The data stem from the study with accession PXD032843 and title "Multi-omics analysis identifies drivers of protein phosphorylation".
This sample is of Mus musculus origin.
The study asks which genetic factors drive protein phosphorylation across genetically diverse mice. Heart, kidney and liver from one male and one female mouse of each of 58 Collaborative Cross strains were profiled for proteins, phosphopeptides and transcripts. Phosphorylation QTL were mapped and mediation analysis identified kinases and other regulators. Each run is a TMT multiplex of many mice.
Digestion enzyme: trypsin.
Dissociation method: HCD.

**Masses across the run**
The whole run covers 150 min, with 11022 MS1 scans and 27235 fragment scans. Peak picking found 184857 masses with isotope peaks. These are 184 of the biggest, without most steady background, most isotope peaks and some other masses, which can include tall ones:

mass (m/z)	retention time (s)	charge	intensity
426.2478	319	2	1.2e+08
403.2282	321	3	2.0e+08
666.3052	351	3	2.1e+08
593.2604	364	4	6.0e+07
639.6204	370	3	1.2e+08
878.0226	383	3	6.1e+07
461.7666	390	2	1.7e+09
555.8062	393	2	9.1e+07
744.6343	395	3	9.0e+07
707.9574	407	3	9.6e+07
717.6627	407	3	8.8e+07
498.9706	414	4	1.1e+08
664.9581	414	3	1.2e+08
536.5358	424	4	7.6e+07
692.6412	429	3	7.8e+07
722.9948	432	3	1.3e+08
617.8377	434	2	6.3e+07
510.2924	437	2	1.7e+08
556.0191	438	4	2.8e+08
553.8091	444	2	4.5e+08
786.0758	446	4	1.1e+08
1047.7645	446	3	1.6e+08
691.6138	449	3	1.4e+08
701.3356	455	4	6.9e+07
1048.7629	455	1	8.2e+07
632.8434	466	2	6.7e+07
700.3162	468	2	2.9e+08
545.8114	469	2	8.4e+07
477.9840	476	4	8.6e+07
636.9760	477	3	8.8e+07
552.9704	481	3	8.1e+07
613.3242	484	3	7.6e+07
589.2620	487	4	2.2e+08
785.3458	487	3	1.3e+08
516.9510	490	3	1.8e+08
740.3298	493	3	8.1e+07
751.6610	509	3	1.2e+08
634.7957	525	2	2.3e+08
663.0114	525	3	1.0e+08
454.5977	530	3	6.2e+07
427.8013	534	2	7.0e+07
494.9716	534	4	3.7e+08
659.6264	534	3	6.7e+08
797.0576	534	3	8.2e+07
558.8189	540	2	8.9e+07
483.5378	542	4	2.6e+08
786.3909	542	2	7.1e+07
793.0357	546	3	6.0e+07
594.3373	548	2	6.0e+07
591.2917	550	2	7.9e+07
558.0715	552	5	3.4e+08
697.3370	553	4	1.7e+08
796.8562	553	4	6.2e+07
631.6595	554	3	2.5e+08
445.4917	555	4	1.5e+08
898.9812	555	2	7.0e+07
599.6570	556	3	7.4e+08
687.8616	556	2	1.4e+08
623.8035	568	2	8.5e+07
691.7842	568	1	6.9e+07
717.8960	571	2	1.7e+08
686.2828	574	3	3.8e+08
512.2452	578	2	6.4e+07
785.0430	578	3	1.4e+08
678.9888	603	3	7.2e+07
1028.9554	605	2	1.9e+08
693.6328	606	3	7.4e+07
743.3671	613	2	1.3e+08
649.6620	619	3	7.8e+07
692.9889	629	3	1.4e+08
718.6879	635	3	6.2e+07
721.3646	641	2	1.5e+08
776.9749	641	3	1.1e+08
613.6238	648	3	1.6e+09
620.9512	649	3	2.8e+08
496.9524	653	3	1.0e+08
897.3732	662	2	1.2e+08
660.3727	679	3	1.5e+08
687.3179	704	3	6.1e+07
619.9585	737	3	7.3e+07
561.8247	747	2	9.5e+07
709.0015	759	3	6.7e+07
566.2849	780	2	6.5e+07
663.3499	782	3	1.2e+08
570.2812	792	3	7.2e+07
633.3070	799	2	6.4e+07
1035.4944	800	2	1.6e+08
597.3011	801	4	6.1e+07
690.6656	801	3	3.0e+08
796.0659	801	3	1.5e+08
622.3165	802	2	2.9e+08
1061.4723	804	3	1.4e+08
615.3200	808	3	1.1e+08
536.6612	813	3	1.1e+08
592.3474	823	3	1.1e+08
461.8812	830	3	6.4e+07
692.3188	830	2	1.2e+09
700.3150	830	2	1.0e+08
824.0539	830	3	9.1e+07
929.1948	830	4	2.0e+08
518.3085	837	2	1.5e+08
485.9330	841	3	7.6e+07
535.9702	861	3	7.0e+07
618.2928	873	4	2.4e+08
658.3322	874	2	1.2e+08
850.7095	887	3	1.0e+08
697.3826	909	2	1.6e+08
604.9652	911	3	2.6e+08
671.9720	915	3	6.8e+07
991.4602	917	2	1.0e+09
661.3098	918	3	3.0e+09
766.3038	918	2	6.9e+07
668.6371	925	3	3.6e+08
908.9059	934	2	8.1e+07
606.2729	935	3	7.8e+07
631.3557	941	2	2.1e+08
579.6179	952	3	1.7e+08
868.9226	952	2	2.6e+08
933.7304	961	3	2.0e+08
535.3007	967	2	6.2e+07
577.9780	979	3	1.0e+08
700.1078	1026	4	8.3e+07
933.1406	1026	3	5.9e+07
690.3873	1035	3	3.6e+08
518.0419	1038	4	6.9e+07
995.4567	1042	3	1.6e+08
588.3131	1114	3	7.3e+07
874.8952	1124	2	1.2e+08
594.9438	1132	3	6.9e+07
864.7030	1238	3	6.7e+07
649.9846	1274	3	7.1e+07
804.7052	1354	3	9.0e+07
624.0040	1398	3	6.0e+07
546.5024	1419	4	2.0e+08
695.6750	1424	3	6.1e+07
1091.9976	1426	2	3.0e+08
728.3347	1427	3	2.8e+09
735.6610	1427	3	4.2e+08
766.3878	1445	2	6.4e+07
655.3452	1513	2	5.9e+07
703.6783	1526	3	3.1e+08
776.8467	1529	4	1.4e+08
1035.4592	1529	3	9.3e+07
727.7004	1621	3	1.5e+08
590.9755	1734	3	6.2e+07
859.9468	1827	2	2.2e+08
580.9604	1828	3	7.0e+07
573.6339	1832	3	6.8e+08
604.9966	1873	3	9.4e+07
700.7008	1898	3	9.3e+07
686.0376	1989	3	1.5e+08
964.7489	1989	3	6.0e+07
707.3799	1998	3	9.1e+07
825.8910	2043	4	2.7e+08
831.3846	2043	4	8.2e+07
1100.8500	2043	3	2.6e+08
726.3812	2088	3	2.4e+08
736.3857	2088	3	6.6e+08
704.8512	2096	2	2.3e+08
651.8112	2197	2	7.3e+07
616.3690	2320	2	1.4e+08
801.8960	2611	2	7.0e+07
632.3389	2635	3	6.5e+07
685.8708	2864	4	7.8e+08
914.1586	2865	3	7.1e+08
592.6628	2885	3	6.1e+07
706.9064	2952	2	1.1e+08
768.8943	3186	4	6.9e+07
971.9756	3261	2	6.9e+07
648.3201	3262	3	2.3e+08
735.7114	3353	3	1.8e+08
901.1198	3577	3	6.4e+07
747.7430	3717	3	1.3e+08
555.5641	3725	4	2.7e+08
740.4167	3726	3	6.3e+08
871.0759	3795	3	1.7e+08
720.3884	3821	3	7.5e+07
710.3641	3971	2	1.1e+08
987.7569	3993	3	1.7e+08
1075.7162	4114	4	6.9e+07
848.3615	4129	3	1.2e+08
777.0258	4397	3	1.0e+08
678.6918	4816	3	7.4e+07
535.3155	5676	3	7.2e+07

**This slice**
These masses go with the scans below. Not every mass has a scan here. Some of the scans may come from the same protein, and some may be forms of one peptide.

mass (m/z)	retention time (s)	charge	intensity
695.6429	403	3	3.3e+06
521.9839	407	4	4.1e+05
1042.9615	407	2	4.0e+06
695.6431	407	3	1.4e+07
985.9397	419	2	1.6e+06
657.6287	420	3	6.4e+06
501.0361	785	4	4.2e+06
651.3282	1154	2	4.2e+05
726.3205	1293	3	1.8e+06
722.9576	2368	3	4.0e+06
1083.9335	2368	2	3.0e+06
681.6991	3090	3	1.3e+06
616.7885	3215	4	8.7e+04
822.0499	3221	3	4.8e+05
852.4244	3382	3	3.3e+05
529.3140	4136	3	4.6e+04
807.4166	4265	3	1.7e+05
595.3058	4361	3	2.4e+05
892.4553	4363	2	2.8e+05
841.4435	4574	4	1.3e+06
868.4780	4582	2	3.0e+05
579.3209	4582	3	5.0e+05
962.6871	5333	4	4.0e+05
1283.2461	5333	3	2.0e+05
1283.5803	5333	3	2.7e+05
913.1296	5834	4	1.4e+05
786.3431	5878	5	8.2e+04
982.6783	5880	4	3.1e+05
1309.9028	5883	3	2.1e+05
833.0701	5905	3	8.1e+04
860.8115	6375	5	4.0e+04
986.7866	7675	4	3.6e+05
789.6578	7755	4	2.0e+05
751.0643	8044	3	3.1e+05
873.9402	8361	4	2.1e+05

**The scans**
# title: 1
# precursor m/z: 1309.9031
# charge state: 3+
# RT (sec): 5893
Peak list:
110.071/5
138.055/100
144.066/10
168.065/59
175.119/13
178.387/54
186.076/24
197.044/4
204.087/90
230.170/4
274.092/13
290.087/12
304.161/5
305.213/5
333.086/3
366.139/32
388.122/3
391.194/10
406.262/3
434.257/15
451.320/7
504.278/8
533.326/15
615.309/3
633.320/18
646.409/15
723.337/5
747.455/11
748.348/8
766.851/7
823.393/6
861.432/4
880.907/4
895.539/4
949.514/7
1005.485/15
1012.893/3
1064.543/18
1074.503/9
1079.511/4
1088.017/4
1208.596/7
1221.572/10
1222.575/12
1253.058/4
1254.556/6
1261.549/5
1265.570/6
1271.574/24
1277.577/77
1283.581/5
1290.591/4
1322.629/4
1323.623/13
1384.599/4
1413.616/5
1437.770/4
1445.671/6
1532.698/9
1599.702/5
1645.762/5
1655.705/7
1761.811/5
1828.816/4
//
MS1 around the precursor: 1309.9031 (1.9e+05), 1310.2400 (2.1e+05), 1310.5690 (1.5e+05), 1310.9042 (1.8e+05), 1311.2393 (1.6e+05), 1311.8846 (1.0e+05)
Peak assignments: 175.119 -> y1 +R, 304.161 -> y2 +E, 391.194 -> y3 +S, 504.278 -> y4 +L, 633.320 -> y5 +E, 748.348 -> y6 +D, 861.432 -> y7 +L, 1005.485 -> y9 +GS, 434.257 -> b1 +(tmtpro)-E, 533.326 -> b2 +V, 646.409 -> b3 +I, 747.455 -> b4 +T, 949.514 -> b6 +SD, 1064.543 -> b7 +D, 1208.596 -> b9 +GS, 1323.623 -> b10 +D, 1655.705 -> b13 +C(cam)GD, 615.309 -> y5-H2O, 1074.503 -> y10-H3PO4, 1221.572 -> y11-H3PO4, 1445.671 -> y13-H3PO4, 723.337 -> y13-H3PO4++, 1532.698 -> y14-H3PO4, 766.851 -> y14-H3PO4++, 823.393 -> y15-H3PO4++, 880.907 -> y16-H3PO4++, 1088.017 -> y20-H3PO4++, 406.262 -> a1, 333.086 -> int(DC(cam)G), 110.071 -> imm. H, 305.213 -> intact tag, 1222.575 -> y11-H3PO4 isotope
Sequence: (tmtpro)-EVITSDDGSDC(cam)GDATELDISHSFS(ph)GSLDELSER [0.90]
From: Fibrinogen alpha chain (Fga, E9PV24)

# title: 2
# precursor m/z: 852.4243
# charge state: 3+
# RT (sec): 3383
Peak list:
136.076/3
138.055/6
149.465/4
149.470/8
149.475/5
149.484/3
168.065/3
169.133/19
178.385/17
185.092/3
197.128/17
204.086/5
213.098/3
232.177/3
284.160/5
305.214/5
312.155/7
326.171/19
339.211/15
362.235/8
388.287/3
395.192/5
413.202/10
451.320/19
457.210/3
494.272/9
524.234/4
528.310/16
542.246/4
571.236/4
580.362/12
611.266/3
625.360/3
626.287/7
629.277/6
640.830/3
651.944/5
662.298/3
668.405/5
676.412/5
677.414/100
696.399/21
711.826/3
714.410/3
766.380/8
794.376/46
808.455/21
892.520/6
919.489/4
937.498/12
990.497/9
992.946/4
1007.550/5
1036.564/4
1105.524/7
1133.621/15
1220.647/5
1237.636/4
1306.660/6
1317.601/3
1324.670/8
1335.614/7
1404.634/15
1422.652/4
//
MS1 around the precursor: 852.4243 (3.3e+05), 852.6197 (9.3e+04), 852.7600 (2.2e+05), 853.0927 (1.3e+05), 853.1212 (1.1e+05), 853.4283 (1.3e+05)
Peak assignments: 451.320 -> y1 +K(tmtpro), 580.362 -> y2 +E, 677.414 -> y3 +P, 339.211 -> y3++, 808.455 -> y4 +M, 937.498 -> y5 +E, 1036.564 -> y6 +V, 1133.621 -> y7 +P, 1220.647 -> y8 +S, 362.235 -> b1 +(tmtpro)-G, 626.287 -> b3 +PS(ph), 794.376 -> b5 +PA, 990.497 -> b7 +PV, 1105.524 -> b8 +D, 1335.614 -> b10 +TE, 1422.652 -> b11 +S, 919.489 -> y5-H2O, 528.310 -> b3-H3PO4, 625.360 -> b4-H3PO4, 696.399 -> b5-H3PO4, 892.520 -> b7-H3PO4, 1007.550 -> b8-H3PO4, 1237.636 -> b10-H3PO4, 1317.601 -> b10-H2O, 1324.670 -> b11-H3PO4, 1404.634 -> b11-H2O, 766.380 -> a5, 169.133 -> int(PV-CO), 185.092 -> int(SP), 197.128 -> int(PV), 284.160 -> int(SPV), 312.155 -> int(PVD), 326.171 -> int(PVE), 413.202 -> int(PVDT), 457.210 -> int(PVEM), 542.246 -> int(PVDTE), 629.277 -> int(PS(ph)PAPV), 305.214 -> intact tag
Sequence: (tmtpro)-GPS(ph)PAPVDTESPVEMPEK(tmtpro) [0.99]
From: Telomere length regulation protein TEL2 homolog (Telo2, Q9DC40)

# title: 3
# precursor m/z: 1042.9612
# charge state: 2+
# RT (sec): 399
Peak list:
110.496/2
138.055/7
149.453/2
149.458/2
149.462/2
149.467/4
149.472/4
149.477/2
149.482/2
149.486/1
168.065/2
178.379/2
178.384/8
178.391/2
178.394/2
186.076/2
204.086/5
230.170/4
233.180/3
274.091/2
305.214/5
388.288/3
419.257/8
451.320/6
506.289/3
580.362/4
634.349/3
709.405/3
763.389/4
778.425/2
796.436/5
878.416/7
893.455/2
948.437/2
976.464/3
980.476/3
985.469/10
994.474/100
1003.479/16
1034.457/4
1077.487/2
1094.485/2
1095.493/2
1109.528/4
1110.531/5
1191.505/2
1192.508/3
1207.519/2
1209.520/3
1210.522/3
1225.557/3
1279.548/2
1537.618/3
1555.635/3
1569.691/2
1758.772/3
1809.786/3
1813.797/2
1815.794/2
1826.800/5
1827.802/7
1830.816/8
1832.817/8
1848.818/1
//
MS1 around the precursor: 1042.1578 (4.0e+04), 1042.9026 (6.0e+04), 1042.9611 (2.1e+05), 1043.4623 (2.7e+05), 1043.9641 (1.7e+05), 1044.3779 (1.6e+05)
Peak assignments: 451.320 -> y1 +K(tmtpro), 580.362 -> y2 +E, 709.405 -> y3 +E, 419.257 -> b1 +(tmtpro)-N, 506.289 -> b2 +S, 634.349 -> b3 +Q, 763.389 -> b4 +E, 878.416 -> b5 +D, 1094.485 -> b7 +SE, 1209.520 -> b8 +D, 778.425 -> y4-H3PO4, 893.455 -> y5-H3PO4, 1109.528 -> y7-H3PO4, 1191.505 -> b8-H2O, 305.214 -> intact tag, 1095.493 -> b7 isotope, 1210.522 -> b8 isotope
Sequence: (tmtpro)-NSQEDSEDS(ph)EEK(tmtpro) [0.90]; else (tmtpro)-NSQEDS(ph)EDSEEK(tmtpro) [0.05]
The doubt is over which residue is modified.
From: Nuclear ubiquitous casein and cyclin-dependent kinase substrate 1 (Nucks1, Q80XU3)

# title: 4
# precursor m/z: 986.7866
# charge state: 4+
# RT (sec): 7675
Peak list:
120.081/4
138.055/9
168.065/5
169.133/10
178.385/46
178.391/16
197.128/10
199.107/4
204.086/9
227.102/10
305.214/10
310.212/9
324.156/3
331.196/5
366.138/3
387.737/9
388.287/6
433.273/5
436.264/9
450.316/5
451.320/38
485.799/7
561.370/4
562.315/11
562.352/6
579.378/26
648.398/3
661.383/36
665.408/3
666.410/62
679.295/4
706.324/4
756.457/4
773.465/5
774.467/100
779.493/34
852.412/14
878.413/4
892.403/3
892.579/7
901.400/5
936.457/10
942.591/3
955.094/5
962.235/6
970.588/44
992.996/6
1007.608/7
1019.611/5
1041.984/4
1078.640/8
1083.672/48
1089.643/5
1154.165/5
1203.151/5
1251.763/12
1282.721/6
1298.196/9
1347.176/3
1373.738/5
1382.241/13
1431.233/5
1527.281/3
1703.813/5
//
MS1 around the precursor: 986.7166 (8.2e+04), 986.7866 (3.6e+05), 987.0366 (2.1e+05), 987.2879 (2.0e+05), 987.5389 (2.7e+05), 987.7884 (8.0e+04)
Peak assignments: 451.320 -> y1 +K(tmtpro), 579.378 -> y2 +Q, 666.410 -> y3 +S, 779.493 -> y4 +L, 892.579 -> y5 +I, 1007.608 -> y6 +D, 1078.640 -> y7 +A, 1282.721 -> y9 +GF, 1347.176 -> y18++, 1431.233 -> y20++ +PA, 433.273 -> b1 +(tmtpro)-Q, 562.315 -> b2 +E, 661.383 -> b3 +V, 774.467 -> b4 +L, 970.588 -> b6 +PV, 1083.672 -> b7 +L, 1251.763 -> b9 +PA, 955.094 -> b12++ +PQK(tmtpro), 1019.611 -> b13++ +E, 1203.151 -> b16++ +S(ph)AE, 561.370 -> y2-H2O, 562.352 -> y2-NH3, 648.398 -> y3-H2O, 1298.196 -> y18-H3PO4++, 1382.241 -> y20-H3PO4++, 756.457 -> b4-H2O, 1089.643 -> b15-H3PO4++, 1154.165 -> b16-H3PO4++, 942.591 -> a6, 169.133 -> int(PV-CO), 197.128 -> int(PV), 310.212 -> int(VLP), 120.081 -> imm. F, 305.214 -> intact tag
Sequence: (tmtpro)-QEVLPVLPAPQK(tmtpro)ES(ph)AEQEGFADILSQK(tmtpro) [0.99]
From: Endoplasmic reticulum mannosyl-oligosaccharide 1,2-alpha-mannosidase (Man1b1, A2AJ15)

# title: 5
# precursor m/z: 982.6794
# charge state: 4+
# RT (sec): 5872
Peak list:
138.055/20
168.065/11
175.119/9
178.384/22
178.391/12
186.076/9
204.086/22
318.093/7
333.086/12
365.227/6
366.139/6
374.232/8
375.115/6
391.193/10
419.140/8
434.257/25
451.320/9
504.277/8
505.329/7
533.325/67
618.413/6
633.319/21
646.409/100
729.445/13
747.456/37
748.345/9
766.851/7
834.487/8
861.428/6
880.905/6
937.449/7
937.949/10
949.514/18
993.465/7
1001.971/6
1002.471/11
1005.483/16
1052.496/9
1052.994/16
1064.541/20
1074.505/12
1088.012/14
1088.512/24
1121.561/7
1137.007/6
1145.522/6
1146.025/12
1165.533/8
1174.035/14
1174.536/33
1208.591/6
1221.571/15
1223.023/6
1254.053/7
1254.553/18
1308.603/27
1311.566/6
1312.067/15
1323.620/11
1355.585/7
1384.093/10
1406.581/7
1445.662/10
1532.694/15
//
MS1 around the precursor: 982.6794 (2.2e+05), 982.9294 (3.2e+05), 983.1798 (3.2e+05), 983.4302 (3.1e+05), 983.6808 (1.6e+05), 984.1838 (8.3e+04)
Same neutral mass as scan 1, at another charge and at about the same time. The peaks in common include that scan's b10, y1, y3, y4, y5, y6, y7 and y9.
Peak assignments: 175.119 -> y1 +R, 391.193 -> y3 +SE, 504.277 -> y4 +L, 633.319 -> y5 +E, 748.345 -> y6 +D, 861.428 -> y7 +L, 1005.483 -> y9 +GS, 1406.581 -> y12 +SFS(ph), 1137.007 -> y20++, 1223.023 -> y22++ +GD, 434.257 -> b1 +(tmtpro)-E, 533.325 -> b2 +V, 646.409 -> b3 +I, 747.456 -> b4 +T, 834.487 -> b5 +S, 949.514 -> b6 +D, 1064.541 -> b7 +D, 1121.561 -> b8 +G, 1208.591 -> b9 +S, 1323.620 -> b10 +D, 1074.505 -> y10-H3PO4, 1221.571 -> y11-H3PO4, 1308.603 -> y12-H3PO4, 1445.662 -> y13-H3PO4, 1532.694 -> y14-H3PO4, 766.851 -> y14-H3PO4++, 880.905 -> y16-H3PO4++, 937.449 -> y17-H3PO4++, 1001.971 -> y18-H3PO4++, 1052.496 -> y19-H3PO4++, 1088.012 -> y20-H3PO4++, 1145.522 -> y21-H3PO4++, 1174.035 -> y22-H3PO4++, 1254.053 -> y23-H3PO4++, 1311.566 -> y24-H3PO4++, 729.445 -> b4-H2O, 505.329 -> a2, 618.413 -> a3, 318.093 -> int(SDD), 333.086 -> int(DC(cam)G), 375.115 -> int(SDDG), 419.140 -> int(TSDD), 937.949 -> y17-H3PO4++ isotope, 1002.471 -> y18-H3PO4++ isotope, 1052.994 -> y19-H3PO4++ isotope, 1088.512 -> y20-H3PO4++ isotope, 1146.025 -> y21-H3PO4++ isotope, 1174.536 -> y22-H3PO4++ isotope, 1254.553 -> y23-H3PO4++ isotope, 1312.067 -> y24-H3PO4++ isotope
Sequence: (tmtpro)-EVITSDDGSDC(cam)GDATELDISHSFS(ph)GSLDELSER [0.95]
From: Fibrinogen alpha chain (Fga, E9PV24)

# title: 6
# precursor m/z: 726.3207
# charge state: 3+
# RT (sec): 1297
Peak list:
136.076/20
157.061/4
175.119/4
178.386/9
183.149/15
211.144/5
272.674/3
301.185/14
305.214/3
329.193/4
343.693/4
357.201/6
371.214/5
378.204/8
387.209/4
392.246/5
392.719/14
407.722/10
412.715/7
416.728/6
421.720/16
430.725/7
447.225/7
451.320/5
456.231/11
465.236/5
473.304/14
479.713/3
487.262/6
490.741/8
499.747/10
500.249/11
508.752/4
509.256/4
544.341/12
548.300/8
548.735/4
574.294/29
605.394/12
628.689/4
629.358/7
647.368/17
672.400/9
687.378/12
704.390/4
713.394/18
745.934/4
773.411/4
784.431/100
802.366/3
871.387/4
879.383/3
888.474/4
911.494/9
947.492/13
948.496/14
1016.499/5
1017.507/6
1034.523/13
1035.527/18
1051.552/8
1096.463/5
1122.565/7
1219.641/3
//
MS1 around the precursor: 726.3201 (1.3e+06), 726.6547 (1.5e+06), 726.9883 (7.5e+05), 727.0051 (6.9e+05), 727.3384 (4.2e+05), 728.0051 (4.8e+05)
Peak assignments: 175.119 -> y1 +R, 329.193 -> y3 +GP, 487.262 -> y5 +SA, 574.294 -> y6 +S, 687.378 -> y7 +I, 784.431 -> y8 +P, 392.719 -> y8++, 947.492 -> y9 +Y, 1034.523 -> y10 +S, 392.246 -> b1 +(tmtpro)-S, 802.366 -> b5, 1017.507 -> y10-NH3, 509.256 -> y10-NH3++, 548.300 -> b3-H3PO4, 647.368 -> b4-H3PO4, 704.390 -> b5-H3PO4, 871.387 -> b6-H3PO4, 183.149 -> int(PI-CO), 211.144 -> int(PI), 136.076 -> imm. Y, 305.214 -> intact tag, 948.496 -> y9 isotope
Sequence: (tmtpro)-SSS(ph)VGS(ph)SSSYPISSAGPR [0.45]; else (tmtpro)-SS(ph)SVGS(ph)SSSYPISSAGPR [0.35]; else (tmtpro)-SSS(ph)VGSS(ph)SSYPISSAGPR [0.05]; else (tmtpro)-SS(ph)SVGSS(ph)SSYPISSAGPR [0.05]
The doubt is over which residue is modified.
From: Plectin (Plec, Q9QXS1)

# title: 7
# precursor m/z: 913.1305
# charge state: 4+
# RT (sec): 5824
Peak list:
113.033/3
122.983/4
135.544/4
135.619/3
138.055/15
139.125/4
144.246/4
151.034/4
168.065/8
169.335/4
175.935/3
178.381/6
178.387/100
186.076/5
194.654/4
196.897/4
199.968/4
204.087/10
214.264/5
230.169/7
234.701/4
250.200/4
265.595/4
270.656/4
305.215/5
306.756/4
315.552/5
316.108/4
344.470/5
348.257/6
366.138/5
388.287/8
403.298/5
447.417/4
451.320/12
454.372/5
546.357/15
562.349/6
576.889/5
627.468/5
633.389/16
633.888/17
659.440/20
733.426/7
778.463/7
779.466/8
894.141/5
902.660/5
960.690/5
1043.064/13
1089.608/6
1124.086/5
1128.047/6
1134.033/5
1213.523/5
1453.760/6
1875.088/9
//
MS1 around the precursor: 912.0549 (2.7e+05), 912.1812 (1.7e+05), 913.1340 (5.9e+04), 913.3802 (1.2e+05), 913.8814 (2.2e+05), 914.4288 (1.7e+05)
Peak assignments: nothing assigned
Sequence: not identified

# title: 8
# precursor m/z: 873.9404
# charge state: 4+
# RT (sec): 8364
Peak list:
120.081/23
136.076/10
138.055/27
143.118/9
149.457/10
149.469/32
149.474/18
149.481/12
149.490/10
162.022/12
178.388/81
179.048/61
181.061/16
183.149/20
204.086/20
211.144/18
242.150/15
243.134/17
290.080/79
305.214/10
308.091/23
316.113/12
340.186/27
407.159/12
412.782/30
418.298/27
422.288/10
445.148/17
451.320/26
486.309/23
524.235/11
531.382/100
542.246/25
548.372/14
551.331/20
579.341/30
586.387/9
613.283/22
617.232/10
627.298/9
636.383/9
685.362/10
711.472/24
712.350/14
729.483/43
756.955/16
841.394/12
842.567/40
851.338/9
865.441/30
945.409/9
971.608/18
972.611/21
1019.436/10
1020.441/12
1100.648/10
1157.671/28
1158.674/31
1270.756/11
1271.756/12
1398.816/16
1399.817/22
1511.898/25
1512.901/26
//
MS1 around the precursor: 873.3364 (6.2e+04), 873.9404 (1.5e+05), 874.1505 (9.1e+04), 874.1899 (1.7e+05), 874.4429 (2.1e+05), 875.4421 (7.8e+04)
Peak assignments: 179.048 -> y1 +C(cam), 308.091 -> y2 +E, 407.159 -> y3 +V, 1019.436 -> y9, 418.298 -> b1 +(tmtpro)-I, 531.382 -> b2 +I, 729.483 -> b4 +PT, 842.567 -> b5 +L, 971.608 -> b6 +E, 1100.648 -> b7 +E, 1157.671 -> b8 +G, 1270.756 -> b9 +L, 1398.816 -> b10 +Q, 1511.898 -> b11 +L, 290.080 -> y2-H2O, 711.472 -> b4-H2O, 316.113 -> int(EEG), 340.186 -> int(PLE), 542.246 -> int(PLESD), 613.283 -> int(PLESDA), 627.298 -> int(PTLEEG), 305.214 -> intact tag, 972.611 -> b6 isotope, 1020.441 -> y9 isotope, 1158.674 -> b8 isotope, 1271.756 -> b9 isotope, 1399.817 -> b10 isotope, 1512.901 -> b11 isotope
Sequence: (tmtpro)-IIPTLEEGLQLPS(ph)PTATSQLPLESDAVEC(cam) [0.65]; else (tmtpro)-IIPTLEEGLQLPSPTATS(ph)QLPLESDAVEC(cam) [0.15]; else (tmtpro)-IIPTLEEGLQLPSPTAT(ph)SQLPLESDAVEC(cam) [0.05]; else (tmtpro)-IIPTLEEGLQLPSPT(ph)ATSQLPLESDAVEC(cam) [0.05]
The doubt is over which residue is modified.
From: Heterogeneous nuclear ribonucleoprotein K (Hnrnpk, P61979)

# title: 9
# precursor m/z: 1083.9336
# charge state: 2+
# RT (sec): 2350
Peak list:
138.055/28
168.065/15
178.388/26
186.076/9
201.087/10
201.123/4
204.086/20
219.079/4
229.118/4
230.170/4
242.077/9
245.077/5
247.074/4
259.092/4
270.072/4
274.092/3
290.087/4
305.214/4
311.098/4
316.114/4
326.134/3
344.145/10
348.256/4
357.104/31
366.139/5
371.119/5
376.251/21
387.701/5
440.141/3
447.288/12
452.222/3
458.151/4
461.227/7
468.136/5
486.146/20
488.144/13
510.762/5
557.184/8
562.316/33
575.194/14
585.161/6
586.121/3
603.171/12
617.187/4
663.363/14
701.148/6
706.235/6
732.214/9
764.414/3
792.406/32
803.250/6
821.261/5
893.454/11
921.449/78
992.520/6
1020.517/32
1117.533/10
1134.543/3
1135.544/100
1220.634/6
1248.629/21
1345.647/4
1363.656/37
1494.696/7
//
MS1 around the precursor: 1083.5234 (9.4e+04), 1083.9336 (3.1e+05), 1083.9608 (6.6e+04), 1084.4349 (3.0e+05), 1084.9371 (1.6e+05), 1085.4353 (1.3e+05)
Peak assignments: 376.251 -> b1 +(tmtpro)-A, 447.288 -> b2 +A, 562.316 -> b3 +D, 663.363 -> b4 +T, 792.406 -> b5 +E, 921.449 -> b6 +E, 1020.517 -> b7 +V, 1135.544 -> b8 +D, 1248.629 -> b9 +I, 1363.656 -> b10 +D, 1494.696 -> b11 +M, 201.087 -> y2-H2O, 316.114 -> y3-H2O, 575.194 -> y6-H3PO4, 706.235 -> y7-H3PO4, 821.261 -> y8-H3PO4, 1117.533 -> b8-H2O, 1345.647 -> b10-H2O, 348.256 -> a1, 764.414 -> a5, 893.454 -> a6, 992.520 -> a7, 1220.634 -> a9, 201.123 -> int(EV-CO), 219.079 -> int(DM-CO), 229.118 -> int(EV), 245.077 -> int(DE), 247.074 -> int(DM), 259.092 -> int(EE), 326.134 -> int(EVD-H2O), 344.145 -> int(EVD), 305.214 -> intact tag
Sequence: (tmtpro)-AADTEEVDIDMDS(ph)GDEA [0.99]
From: Methyl-CpG-binding domain protein 2 (Mbd2, Q9Z2E1)

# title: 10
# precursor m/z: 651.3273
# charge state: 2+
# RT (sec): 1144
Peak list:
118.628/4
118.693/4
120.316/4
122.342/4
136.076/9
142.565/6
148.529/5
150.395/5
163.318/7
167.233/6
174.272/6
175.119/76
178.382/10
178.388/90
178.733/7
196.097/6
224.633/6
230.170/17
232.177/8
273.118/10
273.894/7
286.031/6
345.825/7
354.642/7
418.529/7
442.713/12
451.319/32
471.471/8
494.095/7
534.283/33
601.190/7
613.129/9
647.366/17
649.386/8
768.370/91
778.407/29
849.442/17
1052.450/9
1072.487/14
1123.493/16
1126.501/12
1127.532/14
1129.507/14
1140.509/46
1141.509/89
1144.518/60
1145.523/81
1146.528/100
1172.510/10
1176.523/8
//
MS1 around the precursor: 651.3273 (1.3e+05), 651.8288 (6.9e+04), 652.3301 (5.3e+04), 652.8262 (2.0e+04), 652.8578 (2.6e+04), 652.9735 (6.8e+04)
Peak assignments: 175.119 -> y1 +R, 768.370 -> y6, 534.283 -> b3 +(tmtpro)-GGD, 647.366 -> b4 +L, 778.407 -> b5 +M, 849.442 -> b6 +A, 1127.532 -> b8 +YD, 273.118 -> y2-NH3, 136.076 -> imm. Y
Sequence: (tmtpro)-GGDLMAYDR [0.90]
From: Heterogeneous nuclear ribonucleoprotein K (Hnrnpk, P61979)

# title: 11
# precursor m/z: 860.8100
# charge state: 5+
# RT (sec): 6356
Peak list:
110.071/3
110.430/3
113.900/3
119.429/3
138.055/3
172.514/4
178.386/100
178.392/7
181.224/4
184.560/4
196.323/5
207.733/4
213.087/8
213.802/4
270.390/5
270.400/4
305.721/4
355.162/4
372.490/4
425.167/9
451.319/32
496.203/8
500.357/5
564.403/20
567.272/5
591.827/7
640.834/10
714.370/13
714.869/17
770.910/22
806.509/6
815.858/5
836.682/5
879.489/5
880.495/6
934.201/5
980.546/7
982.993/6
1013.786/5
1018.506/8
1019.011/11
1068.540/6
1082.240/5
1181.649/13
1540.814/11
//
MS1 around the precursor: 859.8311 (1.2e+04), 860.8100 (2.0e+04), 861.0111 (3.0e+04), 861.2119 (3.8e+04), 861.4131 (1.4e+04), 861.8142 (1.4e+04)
Peak assignments: 451.319 -> y1 +K(tmtpro), 564.403 -> y2 +L, 806.509 -> y4 +NQ, 1181.649 -> y7 +PDY, 879.489 -> b6, 980.546 -> b7 +T, 640.834 -> b9++ +HY, 714.370 -> b10++ +F, 1540.814 -> b11 +L, 770.910 -> b11++, 982.993 -> b15++, 1018.506 -> b16++ +A, 425.167 -> int(PPDD), 496.203 -> int(PPDDA), 110.071 -> imm. H, 714.869 -> b10++ isotope, 880.495 -> b6 isotope, 1019.011 -> b16++ isotope
Sequence: (tmtpro)-GTSVMVTHYFLPPDDAVQSDDDS(ph)GTVPDYNQLK(tmtpro) [0.35]; else (tmtpro)-GTSVMVTHYFLPPDDAVQS(ph)DDDSGTVPDYNQLK(tmtpro) [0.35]; else (tmtpro)-GTSVMVTHYFLPPDDAVQSDDDSGT(ph)VPDYNQLK(tmtpro) [0.15]
The doubt is over which residue is modified.
From: Host cell factor 1 (Hcfc1, Q61191)

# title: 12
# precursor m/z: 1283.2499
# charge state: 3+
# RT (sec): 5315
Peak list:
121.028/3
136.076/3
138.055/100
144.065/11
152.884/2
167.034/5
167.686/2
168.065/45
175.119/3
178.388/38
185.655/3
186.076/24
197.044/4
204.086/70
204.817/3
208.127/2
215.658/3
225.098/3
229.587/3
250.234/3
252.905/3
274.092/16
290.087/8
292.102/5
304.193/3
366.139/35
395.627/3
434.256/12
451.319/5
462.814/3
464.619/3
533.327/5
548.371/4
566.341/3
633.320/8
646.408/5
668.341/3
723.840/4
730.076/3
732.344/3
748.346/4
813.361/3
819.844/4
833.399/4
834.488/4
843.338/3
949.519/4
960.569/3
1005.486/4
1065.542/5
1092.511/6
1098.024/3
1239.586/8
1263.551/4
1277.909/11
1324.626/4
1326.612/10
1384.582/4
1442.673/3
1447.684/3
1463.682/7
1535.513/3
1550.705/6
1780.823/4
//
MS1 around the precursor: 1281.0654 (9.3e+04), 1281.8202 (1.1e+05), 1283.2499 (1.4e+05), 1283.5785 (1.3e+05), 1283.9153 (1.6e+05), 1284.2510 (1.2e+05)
Relative to scan 1, the neutral mass is about 79.96 Da lighter. The peaks in common include that scan's b1, b2, b3, b6, y1, y5, y6 and y9.
Peak assignments: 175.119 -> y1 +R, 633.320 -> y5, 748.346 -> y6 +D, 1005.486 -> y9 +GSL, 1092.511 -> y10 +S, 1239.586 -> y11 +F, 1326.612 -> y12 +S, 1463.682 -> y13 +H, 732.344 -> y13++, 1550.705 -> y14 +S, 434.256 -> b1 +(tmtpro)-E, 533.327 -> b2 +V, 646.408 -> b3 +I, 834.488 -> b5 +TS, 949.519 -> b6 +D
Sequence: (tmtpro)-EVITSDDGSDC(cam)GDATELDISHSFSGSLDELSER [0.90]
From: Fibrinogen alpha chain (Fga, E9PV24)

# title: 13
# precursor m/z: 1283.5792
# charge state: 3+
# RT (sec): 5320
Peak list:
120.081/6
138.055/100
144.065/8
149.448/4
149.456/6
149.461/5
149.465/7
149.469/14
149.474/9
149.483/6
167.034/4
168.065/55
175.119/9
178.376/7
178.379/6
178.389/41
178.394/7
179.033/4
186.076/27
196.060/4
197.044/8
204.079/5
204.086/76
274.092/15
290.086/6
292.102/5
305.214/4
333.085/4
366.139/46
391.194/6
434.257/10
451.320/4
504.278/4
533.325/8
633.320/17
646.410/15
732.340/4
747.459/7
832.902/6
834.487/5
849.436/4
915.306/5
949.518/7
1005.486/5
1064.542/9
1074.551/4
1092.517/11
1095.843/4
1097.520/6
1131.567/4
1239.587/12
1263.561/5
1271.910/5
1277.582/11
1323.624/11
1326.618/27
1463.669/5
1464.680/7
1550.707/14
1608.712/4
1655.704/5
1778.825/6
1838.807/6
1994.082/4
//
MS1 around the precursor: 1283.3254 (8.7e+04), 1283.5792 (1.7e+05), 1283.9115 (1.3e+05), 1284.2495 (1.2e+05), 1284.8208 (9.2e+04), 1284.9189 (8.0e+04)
Peak assignments: 175.119 -> y1 +R, 391.194 -> y3 +SE, 504.278 -> y4 +L, 633.320 -> y5 +E, 1005.486 -> y9, 1092.517 -> y10 +S, 1239.587 -> y11 +F, 1326.618 -> y12 +S, 1463.669 -> y13 +H, 732.340 -> y13++, 1550.707 -> y14 +S, 1778.825 -> y16 +DI, 434.257 -> b1 +(tmtpro)-E, 533.325 -> b2 +V, 646.410 -> b3 +I, 747.459 -> b4 +T, 834.487 -> b5 +S, 949.518 -> b6 +D, 1064.542 -> b7 +D, 1323.624 -> b10 +GSD, 1655.704 -> b13 +C(cam)GD, 1277.582 -> precursor-NH3+++, 333.085 -> int(DC(cam)G), 120.081 -> imm. F, 305.214 -> intact tag, 1464.680 -> y13 isotope
Sequence: (tmtpro)-EVITSDDGSDC(cam)GDATELDISHSFSGSLDELSER with an M+1 precursor [0.99]
From: Fibrinogen alpha chain (Fga, E9PV24)

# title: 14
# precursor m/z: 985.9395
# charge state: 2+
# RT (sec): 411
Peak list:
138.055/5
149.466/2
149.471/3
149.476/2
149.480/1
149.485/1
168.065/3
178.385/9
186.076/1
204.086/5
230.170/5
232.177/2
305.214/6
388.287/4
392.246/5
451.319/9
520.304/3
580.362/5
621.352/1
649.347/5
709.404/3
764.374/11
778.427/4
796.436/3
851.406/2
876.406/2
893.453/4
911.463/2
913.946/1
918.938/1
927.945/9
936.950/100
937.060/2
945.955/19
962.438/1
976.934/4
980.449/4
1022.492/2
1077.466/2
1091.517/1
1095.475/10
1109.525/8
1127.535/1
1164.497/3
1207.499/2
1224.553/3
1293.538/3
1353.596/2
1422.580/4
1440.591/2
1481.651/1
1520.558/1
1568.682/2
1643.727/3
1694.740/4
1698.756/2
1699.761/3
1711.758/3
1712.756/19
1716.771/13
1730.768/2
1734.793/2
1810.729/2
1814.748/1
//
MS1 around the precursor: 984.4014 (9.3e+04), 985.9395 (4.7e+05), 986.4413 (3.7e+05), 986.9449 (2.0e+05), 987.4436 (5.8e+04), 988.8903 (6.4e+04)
Relative to scan 3, this peptide measures about 114.04 Da lighter. Shared peaks include scan 3's y1, y2 and y3. Moved by the same mass: scan 3's b2 to 392.246 (b1 here), b3 to 520.304 (b2 here), b4 to 649.347 (b3 here), b5 to 764.374 (b4 here), b7 to 980.449 (b6 here).
Peak assignments: 451.319 -> y1 +K(tmtpro), 580.362 -> y2 +E, 709.404 -> y3 +E, 876.406 -> y4 +S(ph), 1207.499 -> y7 +SED, 392.246 -> b1 +(tmtpro)-S, 520.304 -> b2 +Q, 649.347 -> b3 +E, 764.374 -> b4 +D, 851.406 -> b5 +S, 980.449 -> b6 +E, 1095.475 -> b7 +D, 1520.558 -> b10 +S(ph)EE, 778.427 -> y4-H3PO4, 893.453 -> y5-H3PO4, 1022.492 -> y6-H3PO4, 1109.525 -> y7-H3PO4, 1224.553 -> y8-H3PO4, 1353.596 -> y9-H3PO4, 1481.651 -> y10-H3PO4, 962.438 -> b6-H2O, 1077.466 -> b7-H2O, 1164.497 -> b8-H3PO4, 1293.538 -> b9-H3PO4, 1422.580 -> b10-H3PO4, 621.352 -> a3, 936.950 -> precursor-H3PO4++, 976.934 -> precursor-H2O++, 305.214 -> intact tag
Sequence: (tmtpro)-SQEDSEDS(ph)EEK(tmtpro) [0.99]
From: Nuclear ubiquitous casein and cyclin-dependent kinase substrate 1 (Nucks1, Q80XU3)

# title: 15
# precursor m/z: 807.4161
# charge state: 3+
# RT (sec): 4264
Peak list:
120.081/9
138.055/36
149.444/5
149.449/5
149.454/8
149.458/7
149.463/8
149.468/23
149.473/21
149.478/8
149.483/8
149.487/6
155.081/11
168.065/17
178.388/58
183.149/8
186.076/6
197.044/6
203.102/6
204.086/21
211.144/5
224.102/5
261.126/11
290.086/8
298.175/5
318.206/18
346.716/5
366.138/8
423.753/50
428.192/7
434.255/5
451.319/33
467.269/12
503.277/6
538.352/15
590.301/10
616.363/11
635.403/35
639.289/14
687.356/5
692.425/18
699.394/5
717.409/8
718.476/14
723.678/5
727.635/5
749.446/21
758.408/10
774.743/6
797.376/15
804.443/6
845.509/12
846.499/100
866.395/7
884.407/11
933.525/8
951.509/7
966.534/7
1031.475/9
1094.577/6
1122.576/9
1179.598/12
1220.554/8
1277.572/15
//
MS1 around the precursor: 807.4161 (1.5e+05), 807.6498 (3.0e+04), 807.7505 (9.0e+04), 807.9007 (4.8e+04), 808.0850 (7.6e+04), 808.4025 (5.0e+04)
Peak assignments: 451.319 -> y1 +K(tmtpro), 538.352 -> y2 +S, 635.403 -> y3 +P, 318.206 -> y3++, 692.425 -> y4 +G, 346.716 -> y4++, 749.446 -> y5 +G, 846.499 -> y6 +P, 423.753 -> y6++, 933.525 -> y7 +S, 467.269 -> y7++, 434.255 -> b1 +(tmtpro)-E, 1220.554 -> b8, 1277.572 -> b9 +G, 503.277 -> b2-H3PO4, 616.363 -> b3-H3PO4, 717.409 -> b4-H3PO4, 797.376 -> b4-H2O, 804.443 -> b5-H3PO4, 884.407 -> b5-H2O, 951.509 -> b6-H3PO4, 1031.475 -> b6-H2O, 1122.576 -> b8-H3PO4, 1179.598 -> b9-H3PO4, 155.081 -> int(GP), 183.149 -> int(PL-CO), 211.144 -> int(PL), 298.175 -> int(PLS), 120.081 -> imm. F
Sequence: (tmtpro)-ES(ph)LTSFGNGPLSPGGPSK(tmtpro) [0.98]
From: Inositol 1,4,5-trisphosphate-gated calcium channel ITPR1 (Itpr1, P11881)

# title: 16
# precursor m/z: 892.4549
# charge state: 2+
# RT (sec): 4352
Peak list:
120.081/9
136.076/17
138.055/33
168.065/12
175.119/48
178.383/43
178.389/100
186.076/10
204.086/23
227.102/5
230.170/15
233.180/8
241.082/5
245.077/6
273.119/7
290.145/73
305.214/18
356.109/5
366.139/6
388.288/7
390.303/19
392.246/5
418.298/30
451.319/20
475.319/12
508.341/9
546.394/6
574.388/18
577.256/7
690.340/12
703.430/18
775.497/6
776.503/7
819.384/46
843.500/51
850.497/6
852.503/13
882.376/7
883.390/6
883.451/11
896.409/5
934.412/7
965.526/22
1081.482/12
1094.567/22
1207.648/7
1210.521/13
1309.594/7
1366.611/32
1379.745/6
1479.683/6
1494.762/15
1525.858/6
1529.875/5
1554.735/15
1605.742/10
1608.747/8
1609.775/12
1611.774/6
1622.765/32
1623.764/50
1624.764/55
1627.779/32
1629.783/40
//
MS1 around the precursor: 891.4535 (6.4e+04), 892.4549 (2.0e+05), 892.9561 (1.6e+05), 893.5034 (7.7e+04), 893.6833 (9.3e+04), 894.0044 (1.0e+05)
Peak assignments: 175.119 -> y1 +R, 290.145 -> y2 +D, 577.256 -> y5 +TAD, 690.340 -> y6 +I, 819.384 -> y7 +E, 934.412 -> y8 +D, 1081.482 -> y9 +F, 1210.521 -> y10 +E, 1309.594 -> y11 +V, 1366.611 -> y12 +G, 418.298 -> b1 +(tmtpro)-L, 475.319 -> b2 +G, 574.388 -> b3 +V, 703.430 -> b4 +E, 850.497 -> b5 +F, 965.526 -> b6 +D, 1094.567 -> b7 +E, 1207.648 -> b8 +I, 1379.745 -> b10 +TA, 1494.762 -> b11 +D, 1609.775 -> b12 +D, 273.119 -> y2-NH3, 390.303 -> a1, 546.394 -> a3, 883.451 -> precursor-H2O++, 245.077 -> int(DE), 120.081 -> imm. F, 305.214 -> intact tag
Sequence: (tmtpro)-LGVEFDEITADDR [0.99]
From: Fatty acid-binding protein, adipocyte (Fabp4, P04117)

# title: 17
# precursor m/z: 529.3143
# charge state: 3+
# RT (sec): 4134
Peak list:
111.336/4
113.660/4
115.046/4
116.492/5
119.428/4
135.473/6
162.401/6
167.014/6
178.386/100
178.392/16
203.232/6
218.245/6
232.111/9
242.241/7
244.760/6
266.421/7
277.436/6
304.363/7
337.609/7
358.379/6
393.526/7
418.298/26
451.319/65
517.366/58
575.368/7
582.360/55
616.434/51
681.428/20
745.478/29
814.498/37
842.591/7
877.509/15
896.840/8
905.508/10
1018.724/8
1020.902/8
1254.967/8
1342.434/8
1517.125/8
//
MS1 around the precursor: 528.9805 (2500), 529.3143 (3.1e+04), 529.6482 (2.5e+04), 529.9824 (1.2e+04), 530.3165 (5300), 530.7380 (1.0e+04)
Peak assignments: 451.319 -> y1 +K(tmtpro), 582.360 -> y2 +M, 681.428 -> y3 +V, 418.298 -> b1 +(tmtpro)-L, 517.366 -> b2 +V, 616.434 -> b3 +V, 745.478 -> b4 +E, 905.508 -> b5 +C(cam), 877.509 -> a5
Sequence: (tmtpro)-LVVEC(cam)VMK(tmtpro) [0.98]
From: Fatty acid-binding protein, adipocyte (Fabp4, P04117)

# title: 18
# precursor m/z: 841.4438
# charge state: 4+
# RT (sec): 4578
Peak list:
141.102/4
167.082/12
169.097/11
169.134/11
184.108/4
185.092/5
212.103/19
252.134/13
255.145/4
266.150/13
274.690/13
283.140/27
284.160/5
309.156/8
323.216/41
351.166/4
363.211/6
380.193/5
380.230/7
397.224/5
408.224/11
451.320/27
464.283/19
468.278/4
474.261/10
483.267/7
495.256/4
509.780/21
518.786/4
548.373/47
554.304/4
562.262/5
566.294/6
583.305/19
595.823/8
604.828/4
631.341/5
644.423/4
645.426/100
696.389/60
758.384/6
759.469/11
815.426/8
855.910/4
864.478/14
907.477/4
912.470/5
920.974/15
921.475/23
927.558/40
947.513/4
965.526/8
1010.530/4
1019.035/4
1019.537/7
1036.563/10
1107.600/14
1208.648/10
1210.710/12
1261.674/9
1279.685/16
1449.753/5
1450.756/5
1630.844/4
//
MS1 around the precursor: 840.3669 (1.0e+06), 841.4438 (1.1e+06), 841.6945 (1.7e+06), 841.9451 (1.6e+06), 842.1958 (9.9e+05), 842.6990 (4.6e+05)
Peak assignments: 451.320 -> y1 +K(tmtpro), 548.373 -> y2 +P, 274.690 -> y2++, 645.426 -> y3 +P, 323.216 -> y3++, 759.469 -> y4 +N, 927.558 -> y6 +PA, 464.283 -> y6++, 1210.710 -> y9 +PSV, 468.278 -> b1 +(tmtpro)-Y, 583.305 -> b2 +D, 696.389 -> b3 +I, 864.478 -> b5 +PA, 965.526 -> b6 +T, 1036.563 -> b7 +A, 1107.600 -> b8 +A, 1208.648 -> b9 +T, 1279.685 -> b10 +A, 947.513 -> b6-H2O, 1261.674 -> b10-H2O, 1449.753 -> b12-H3PO4, 141.102 -> int(PA-CO), 167.082 -> int(PS-H2O), 169.097 -> int(PA), 184.108 -> int(PN-CO), 185.092 -> int(PS), 212.103 -> int(PN), 266.150 -> int(VPS-H2O), 283.140 -> int(PAN), 284.160 -> int(VPS), 309.156 -> int(PNP), 380.193 -> int(PANP), 408.224 -> int(PNPV), 566.294 -> int(PSVPAN), 1450.756 -> b12-H3PO4 isotope
Sequence: (tmtpro)-YDIPATAATATS(ph)PTPNPVPSVPANPPK(tmtpro) [0.60]; else (tmtpro)-YDIPATAATATSPT(ph)PNPVPSVPANPPK(tmtpro) [0.35]
The doubt is over which residue is modified.
From: Host cell factor 1 (Hcfc1, Q61191)

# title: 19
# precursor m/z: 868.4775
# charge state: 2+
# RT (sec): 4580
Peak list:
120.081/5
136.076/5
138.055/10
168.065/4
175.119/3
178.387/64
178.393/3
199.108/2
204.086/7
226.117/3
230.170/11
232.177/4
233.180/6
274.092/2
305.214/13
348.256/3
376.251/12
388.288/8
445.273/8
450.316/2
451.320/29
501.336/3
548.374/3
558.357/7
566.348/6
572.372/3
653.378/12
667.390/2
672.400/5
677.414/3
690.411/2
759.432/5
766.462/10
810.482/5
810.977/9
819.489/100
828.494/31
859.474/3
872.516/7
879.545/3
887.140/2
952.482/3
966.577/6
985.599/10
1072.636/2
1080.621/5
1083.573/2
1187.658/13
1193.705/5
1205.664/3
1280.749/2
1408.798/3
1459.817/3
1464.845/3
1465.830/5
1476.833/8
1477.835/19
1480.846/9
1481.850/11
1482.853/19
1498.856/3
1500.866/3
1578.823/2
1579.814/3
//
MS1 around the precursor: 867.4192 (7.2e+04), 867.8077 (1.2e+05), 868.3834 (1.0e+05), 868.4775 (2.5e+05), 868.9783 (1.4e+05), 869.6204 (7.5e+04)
Peak assignments: 451.320 -> y1 +K(tmtpro), 566.348 -> y2 +D, 653.378 -> y3 +S, 766.462 -> y4 +L, 879.545 -> y5 +L, 966.577 -> y6 +S, 1080.621 -> y7 +N, 1193.705 -> y8 +I, 376.251 -> b1 +(tmtpro)-A, 1083.573 -> b7, 445.273 -> b2-H3PO4, 558.357 -> b3-H3PO4, 672.400 -> b4-H3PO4, 759.432 -> b5-H3PO4, 872.516 -> b6-H3PO4, 952.482 -> b6-H2O, 985.599 -> b7-H3PO4, 1072.636 -> b8-H3PO4, 1187.658 -> b9-H3PO4, 348.256 -> a1, 819.489 -> precursor-H3PO4++, 859.474 -> precursor-H2O++, 305.214 -> intact tag
Sequence: (tmtpro)-AS(ph)INSLLSDK(tmtpro) [0.99]
From: Copper-transporting ATPase 1 (Atp7a, Q64430)

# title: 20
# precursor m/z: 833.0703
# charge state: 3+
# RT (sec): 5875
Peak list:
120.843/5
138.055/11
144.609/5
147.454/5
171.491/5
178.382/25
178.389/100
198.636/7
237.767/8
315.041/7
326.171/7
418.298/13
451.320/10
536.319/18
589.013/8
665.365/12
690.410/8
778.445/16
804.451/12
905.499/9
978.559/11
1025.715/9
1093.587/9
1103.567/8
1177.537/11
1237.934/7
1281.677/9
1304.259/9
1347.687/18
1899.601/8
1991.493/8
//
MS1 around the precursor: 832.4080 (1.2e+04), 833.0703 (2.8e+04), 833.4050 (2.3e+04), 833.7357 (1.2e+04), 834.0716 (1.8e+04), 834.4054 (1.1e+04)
Peak assignments: 536.319 -> y4, 665.365 -> y5 +E, 778.445 -> y6 +L, 978.559 -> y8 +SL, 1093.587 -> y9 +D, 418.298 -> b1 +(tmtpro)-L, 690.410 -> b4 +SGQ, 804.451 -> b5 +N, 905.499 -> b6 +T, 1347.687 -> y12-H3PO4
Sequence: (tmtpro)-LSGQNTM(ox)GS(ph)QDSLLEITFR [0.95]
From: Carboxyl-terminal PDZ ligand of neuronal nitric oxide synthase protein (Nos1ap, Q9D3A8)

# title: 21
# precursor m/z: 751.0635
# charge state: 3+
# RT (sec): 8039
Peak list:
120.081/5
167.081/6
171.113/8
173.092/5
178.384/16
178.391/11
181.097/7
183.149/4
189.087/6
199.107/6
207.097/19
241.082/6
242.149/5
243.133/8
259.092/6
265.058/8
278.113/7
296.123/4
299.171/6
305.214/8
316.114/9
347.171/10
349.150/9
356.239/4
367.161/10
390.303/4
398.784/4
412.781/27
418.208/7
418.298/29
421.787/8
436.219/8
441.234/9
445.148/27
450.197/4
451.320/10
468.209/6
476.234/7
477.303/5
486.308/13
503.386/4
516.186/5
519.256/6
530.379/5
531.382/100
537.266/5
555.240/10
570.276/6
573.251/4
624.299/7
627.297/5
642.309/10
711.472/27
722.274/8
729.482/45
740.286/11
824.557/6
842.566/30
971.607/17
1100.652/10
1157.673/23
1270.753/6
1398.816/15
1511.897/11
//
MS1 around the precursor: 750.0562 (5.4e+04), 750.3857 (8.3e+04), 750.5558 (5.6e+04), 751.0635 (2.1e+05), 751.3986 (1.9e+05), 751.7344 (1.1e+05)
Peak assignments: 207.097 -> y2 +TS, 476.234 -> y5 +PTA, 740.286 -> y7 +PS(ph), 418.298 -> b1 +(tmtpro)-I, 531.382 -> b2 +I, 729.482 -> b4 +PT, 842.566 -> b5 +L, 971.607 -> b6 +E, 1100.652 -> b7 +E, 1157.673 -> b8 +G, 1270.753 -> b9 +L, 1398.816 -> b10 +Q, 1511.897 -> b11 +L, 189.087 -> y2-H2O, 642.309 -> y7-H3PO4, 722.274 -> y7-H2O, 711.472 -> b4-H2O, 824.557 -> b5-H2O, 390.303 -> a1, 503.386 -> a2, 171.113 -> int(GL), 173.092 -> int(TA), 181.097 -> int(PT-H2O), 199.107 -> int(PT), 241.082 -> int(EE-H2O), 242.149 -> int(LQ), 243.133 -> int(LE), 259.092 -> int(EE), 265.058 -> int(PS(ph)), 299.171 -> int(GLQ), 316.114 -> int(EEG), 441.234 -> int(PTLE), 570.276 -> int(PTLEE), 627.297 -> int(PTLEEG), 305.214 -> intact tag
Sequence: (tmtpro)-IIPTLEEGLQLPS(ph)PTATS [0.95]
From: Heterogeneous nuclear ribonucleoprotein K (Hnrnpk, P61979)

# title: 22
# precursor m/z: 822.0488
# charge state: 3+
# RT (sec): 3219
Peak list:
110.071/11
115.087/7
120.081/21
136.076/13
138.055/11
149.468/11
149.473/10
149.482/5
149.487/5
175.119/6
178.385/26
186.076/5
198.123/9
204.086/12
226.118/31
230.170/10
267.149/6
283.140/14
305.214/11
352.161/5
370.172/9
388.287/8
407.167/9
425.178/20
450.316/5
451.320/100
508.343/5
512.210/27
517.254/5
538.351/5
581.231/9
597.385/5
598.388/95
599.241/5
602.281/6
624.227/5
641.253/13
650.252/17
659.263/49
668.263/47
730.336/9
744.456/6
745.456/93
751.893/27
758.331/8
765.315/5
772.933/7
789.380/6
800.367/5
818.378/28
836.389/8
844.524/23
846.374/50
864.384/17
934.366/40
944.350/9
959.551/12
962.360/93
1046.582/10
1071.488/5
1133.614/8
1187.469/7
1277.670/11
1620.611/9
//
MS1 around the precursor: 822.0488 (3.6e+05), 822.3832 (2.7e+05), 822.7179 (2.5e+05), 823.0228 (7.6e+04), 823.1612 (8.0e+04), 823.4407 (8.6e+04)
Peak assignments: 451.320 -> y1 +K(tmtpro), 598.388 -> y2 +F, 745.456 -> y3 +F, 844.524 -> y4 +V, 959.551 -> y5 +D, 1046.582 -> y6 +S, 1133.614 -> y7 +S, 1277.670 -> y9 +GS, 751.893 -> y11++ +PQ, 425.178 -> b4, 512.210 -> b5 +S, 599.241 -> b6 +S, 962.360 -> b9 +S(ph)PV, 1187.469 -> b11 +PQ, 1620.611 -> b16, 407.167 -> b4-H2O, 204.086 -> b4-H2O++, 581.231 -> b6-H2O, 668.263 -> b7-H3PO4, 765.315 -> b8-H3PO4, 864.384 -> b9-H3PO4, 944.350 -> b9-H2O, 934.366 -> a9, 198.123 -> int(PQ-CO), 226.118 -> int(PQ), 283.140 -> int(PQG), 370.172 -> int(PQGS), 110.071 -> imm. H, 120.081 -> imm. F, 305.214 -> intact tag
Sequence: (ac)-ASSHSSS(ph)PVPQGSSSDVFFK(tmtpro) [0.95]
From: Vacuolar protein sorting-associated protein 54 (Vps54, Q5SPW0)

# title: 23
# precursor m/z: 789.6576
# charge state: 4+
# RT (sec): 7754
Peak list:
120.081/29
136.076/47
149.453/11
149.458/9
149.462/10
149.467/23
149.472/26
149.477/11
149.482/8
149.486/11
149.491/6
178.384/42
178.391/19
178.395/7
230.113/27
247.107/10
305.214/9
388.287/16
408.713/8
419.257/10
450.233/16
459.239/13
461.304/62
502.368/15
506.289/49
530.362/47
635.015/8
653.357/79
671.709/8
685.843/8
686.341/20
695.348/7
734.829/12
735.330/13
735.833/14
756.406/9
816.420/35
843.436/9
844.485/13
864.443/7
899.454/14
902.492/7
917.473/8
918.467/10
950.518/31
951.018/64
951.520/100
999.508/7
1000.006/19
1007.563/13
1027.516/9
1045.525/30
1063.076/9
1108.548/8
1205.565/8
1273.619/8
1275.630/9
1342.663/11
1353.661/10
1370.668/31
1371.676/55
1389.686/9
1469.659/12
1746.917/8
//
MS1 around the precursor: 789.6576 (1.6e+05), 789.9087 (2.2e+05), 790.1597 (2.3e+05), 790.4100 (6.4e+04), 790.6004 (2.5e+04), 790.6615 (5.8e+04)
Peak assignments: 756.406 -> y6, 843.436 -> y7 +S, 734.829 -> y12++, 999.508 -> y14++ +PK(tmtpro), 419.257 -> b1 +(tmtpro)-N, 506.289 -> b2 +S, 653.357 -> b3 +F, 816.420 -> b4 +Y, 917.473 -> b5 +T, 1045.525 -> b6 +Q, 844.485 -> b9++ +LPK(tmtpro), 1273.619 -> y11-H3PO4, 1370.668 -> y12-H3PO4, 685.843 -> y12-H3PO4++, 950.518 -> y14-H3PO4++, 899.454 -> b5-H2O, 1027.516 -> b6-H2O, 120.081 -> imm. F, 136.076 -> imm. Y, 305.214 -> intact tag, 735.330 -> y12++ isotope, 735.833 -> y12++ 2nd isotope, 951.018 -> y14-H3PO4++ isotope, 951.520 -> y14-H3PO4++ 2nd isotope
Sequence: (tmtpro)-NSFYTQLPK(tmtpro)PPS(ph)TYSLSSFFR [0.50]; else (tmtpro)-NSFYTQLPK(tmtpro)PPST(ph)YSLSSFFR [0.30]; else (tmtpro)-NSFYTQLPK(tmtpro)PPSTYS(ph)LSSFFR [0.10]
The doubt is over which residue is modified.
From: Spermatogenesis-defective protein 39 homolog (Vipas39, Q8BGQ1)

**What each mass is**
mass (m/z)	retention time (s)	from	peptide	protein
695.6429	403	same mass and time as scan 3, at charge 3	(tmtpro)-NSQEDSEDS(ph)EEK(tmtpro) (site uncertain)	Nucks1
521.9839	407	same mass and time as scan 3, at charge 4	(tmtpro)-NSQEDSEDS(ph)EEK(tmtpro) (site uncertain)	Nucks1
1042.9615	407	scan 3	(tmtpro)-NSQEDSEDS(ph)EEK(tmtpro) (site uncertain)	Nucks1
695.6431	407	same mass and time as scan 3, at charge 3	(tmtpro)-NSQEDSEDS(ph)EEK(tmtpro) (site uncertain)	Nucks1
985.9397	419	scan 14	(tmtpro)-SQEDSEDS(ph)EEK(tmtpro)	Nucks1
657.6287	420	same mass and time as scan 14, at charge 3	(tmtpro)-SQEDSEDS(ph)EEK(tmtpro)	Nucks1
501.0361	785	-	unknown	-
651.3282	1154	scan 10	(tmtpro)-GGDLMAYDR	Hnrnpk
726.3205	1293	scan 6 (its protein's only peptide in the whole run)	(tmtpro)-SSS(ph)VGS(ph)SSSYPISSAGPR (site uncertain)	Plec (rests on one peptide)
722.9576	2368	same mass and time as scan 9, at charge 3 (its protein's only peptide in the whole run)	(tmtpro)-AADTEEVDIDMDS(ph)GDEA	Mbd2 (rests on one peptide)
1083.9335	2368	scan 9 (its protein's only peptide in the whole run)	(tmtpro)-AADTEEVDIDMDS(ph)GDEA	Mbd2 (rests on one peptide)
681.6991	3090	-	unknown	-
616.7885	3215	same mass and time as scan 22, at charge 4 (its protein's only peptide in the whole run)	(ac)-ASSHSSS(ph)PVPQGSSSDVFFK(tmtpro)	Vps54 (rests on one peptide)
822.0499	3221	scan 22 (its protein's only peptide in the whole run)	(ac)-ASSHSSS(ph)PVPQGSSSDVFFK(tmtpro)	Vps54 (rests on one peptide)
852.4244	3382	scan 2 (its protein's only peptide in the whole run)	(tmtpro)-GPS(ph)PAPVDTESPVEMPEK(tmtpro)	Telo2 (rests on one peptide)
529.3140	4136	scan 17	(tmtpro)-LVVEC(cam)VMK(tmtpro)	Fabp4
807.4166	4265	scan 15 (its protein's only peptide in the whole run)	(tmtpro)-ES(ph)LTSFGNGPLSPGGPSK(tmtpro)	Itpr1 (rests on one peptide)
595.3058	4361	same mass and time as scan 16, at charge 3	(tmtpro)-LGVEFDEITADDR	Fabp4
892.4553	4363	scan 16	(tmtpro)-LGVEFDEITADDR	Fabp4
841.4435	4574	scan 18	(tmtpro)-YDIPATAATATS(ph)PTPNPVPSVPANPPK(tmtpro) (site uncertain)	Hcfc1
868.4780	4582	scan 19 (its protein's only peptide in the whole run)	(tmtpro)-AS(ph)INSLLSDK(tmtpro)	Atp7a (rests on one peptide)
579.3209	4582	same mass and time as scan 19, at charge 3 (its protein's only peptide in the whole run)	(tmtpro)-AS(ph)INSLLSDK(tmtpro)	Atp7a (rests on one peptide)
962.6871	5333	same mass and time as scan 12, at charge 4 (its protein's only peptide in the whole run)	(tmtpro)-EVITSDDGSDC(cam)GDATELDISHSFSGSLDELSER	Fga (rests on one peptide)
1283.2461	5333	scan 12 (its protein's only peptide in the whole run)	(tmtpro)-EVITSDDGSDC(cam)GDATELDISHSFSGSLDELSER	Fga (rests on one peptide)
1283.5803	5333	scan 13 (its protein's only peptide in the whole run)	(tmtpro)-EVITSDDGSDC(cam)GDATELDISHSFSGSLDELSER with an M+1 precursor	Fga (rests on one peptide)
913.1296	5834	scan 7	unknown	-
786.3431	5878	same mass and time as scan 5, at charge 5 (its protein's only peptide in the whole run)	(tmtpro)-EVITSDDGSDC(cam)GDATELDISHSFS(ph)GSLDELSER	Fga (rests on one peptide)
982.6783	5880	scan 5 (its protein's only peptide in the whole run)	(tmtpro)-EVITSDDGSDC(cam)GDATELDISHSFS(ph)GSLDELSER	Fga (rests on one peptide)
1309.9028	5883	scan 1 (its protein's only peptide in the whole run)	(tmtpro)-EVITSDDGSDC(cam)GDATELDISHSFS(ph)GSLDELSER	Fga (rests on one peptide)
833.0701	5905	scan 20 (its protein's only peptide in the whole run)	(tmtpro)-LSGQNTM(ox)GS(ph)QDSLLEITFR	Nos1ap (rests on one peptide)
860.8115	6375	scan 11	(tmtpro)-GTSVMVTHYFLPPDDAVQSDDDS(ph)GTVPDYNQLK(tmtpro) (site uncertain)	Hcfc1
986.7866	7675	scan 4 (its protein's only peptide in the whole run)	(tmtpro)-QEVLPVLPAPQK(tmtpro)ES(ph)AEQEGFADILSQK(tmtpro)	Man1b1 (rests on one peptide)
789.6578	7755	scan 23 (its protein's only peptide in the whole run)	(tmtpro)-NSFYTQLPK(tmtpro)PPS(ph)TYSLSSFFR (site uncertain)	Vipas39 (rests on one peptide)
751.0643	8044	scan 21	(tmtpro)-IIPTLEEGLQLPS(ph)PTATS	Hnrnpk
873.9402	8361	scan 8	(tmtpro)-IIPTLEEGLQLPS(ph)PTATSQLPLESDAVEC(cam) (site uncertain)	Hnrnpk

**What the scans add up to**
- Scans 3 and 14: 2 peptides of Nuclear ubiquitous casein and cyclin-dependent kinase substrate 1 (Nucks1, Q80XU3). These scans cover residues 53-64 of its 234 residues.
- Scans 8, 10 and 21: 3 peptides of Heterogeneous nuclear ribonucleoprotein K (Hnrnpk, P61979). These scans cover residues 104-132 and 317-325 of its 463 residues.
- Scans 11 and 18: 2 peptides of Host cell factor 1 (Hcfc1, Q61191). These scans cover residues 400-426 and 1830-1862 of its 2045 residues.
- Scans 16 and 17: 2 peptides of Fatty acid-binding protein, adipocyte (Fabp4, P04117). These scans cover residues 67-79 and 114-121 of its 132 residues.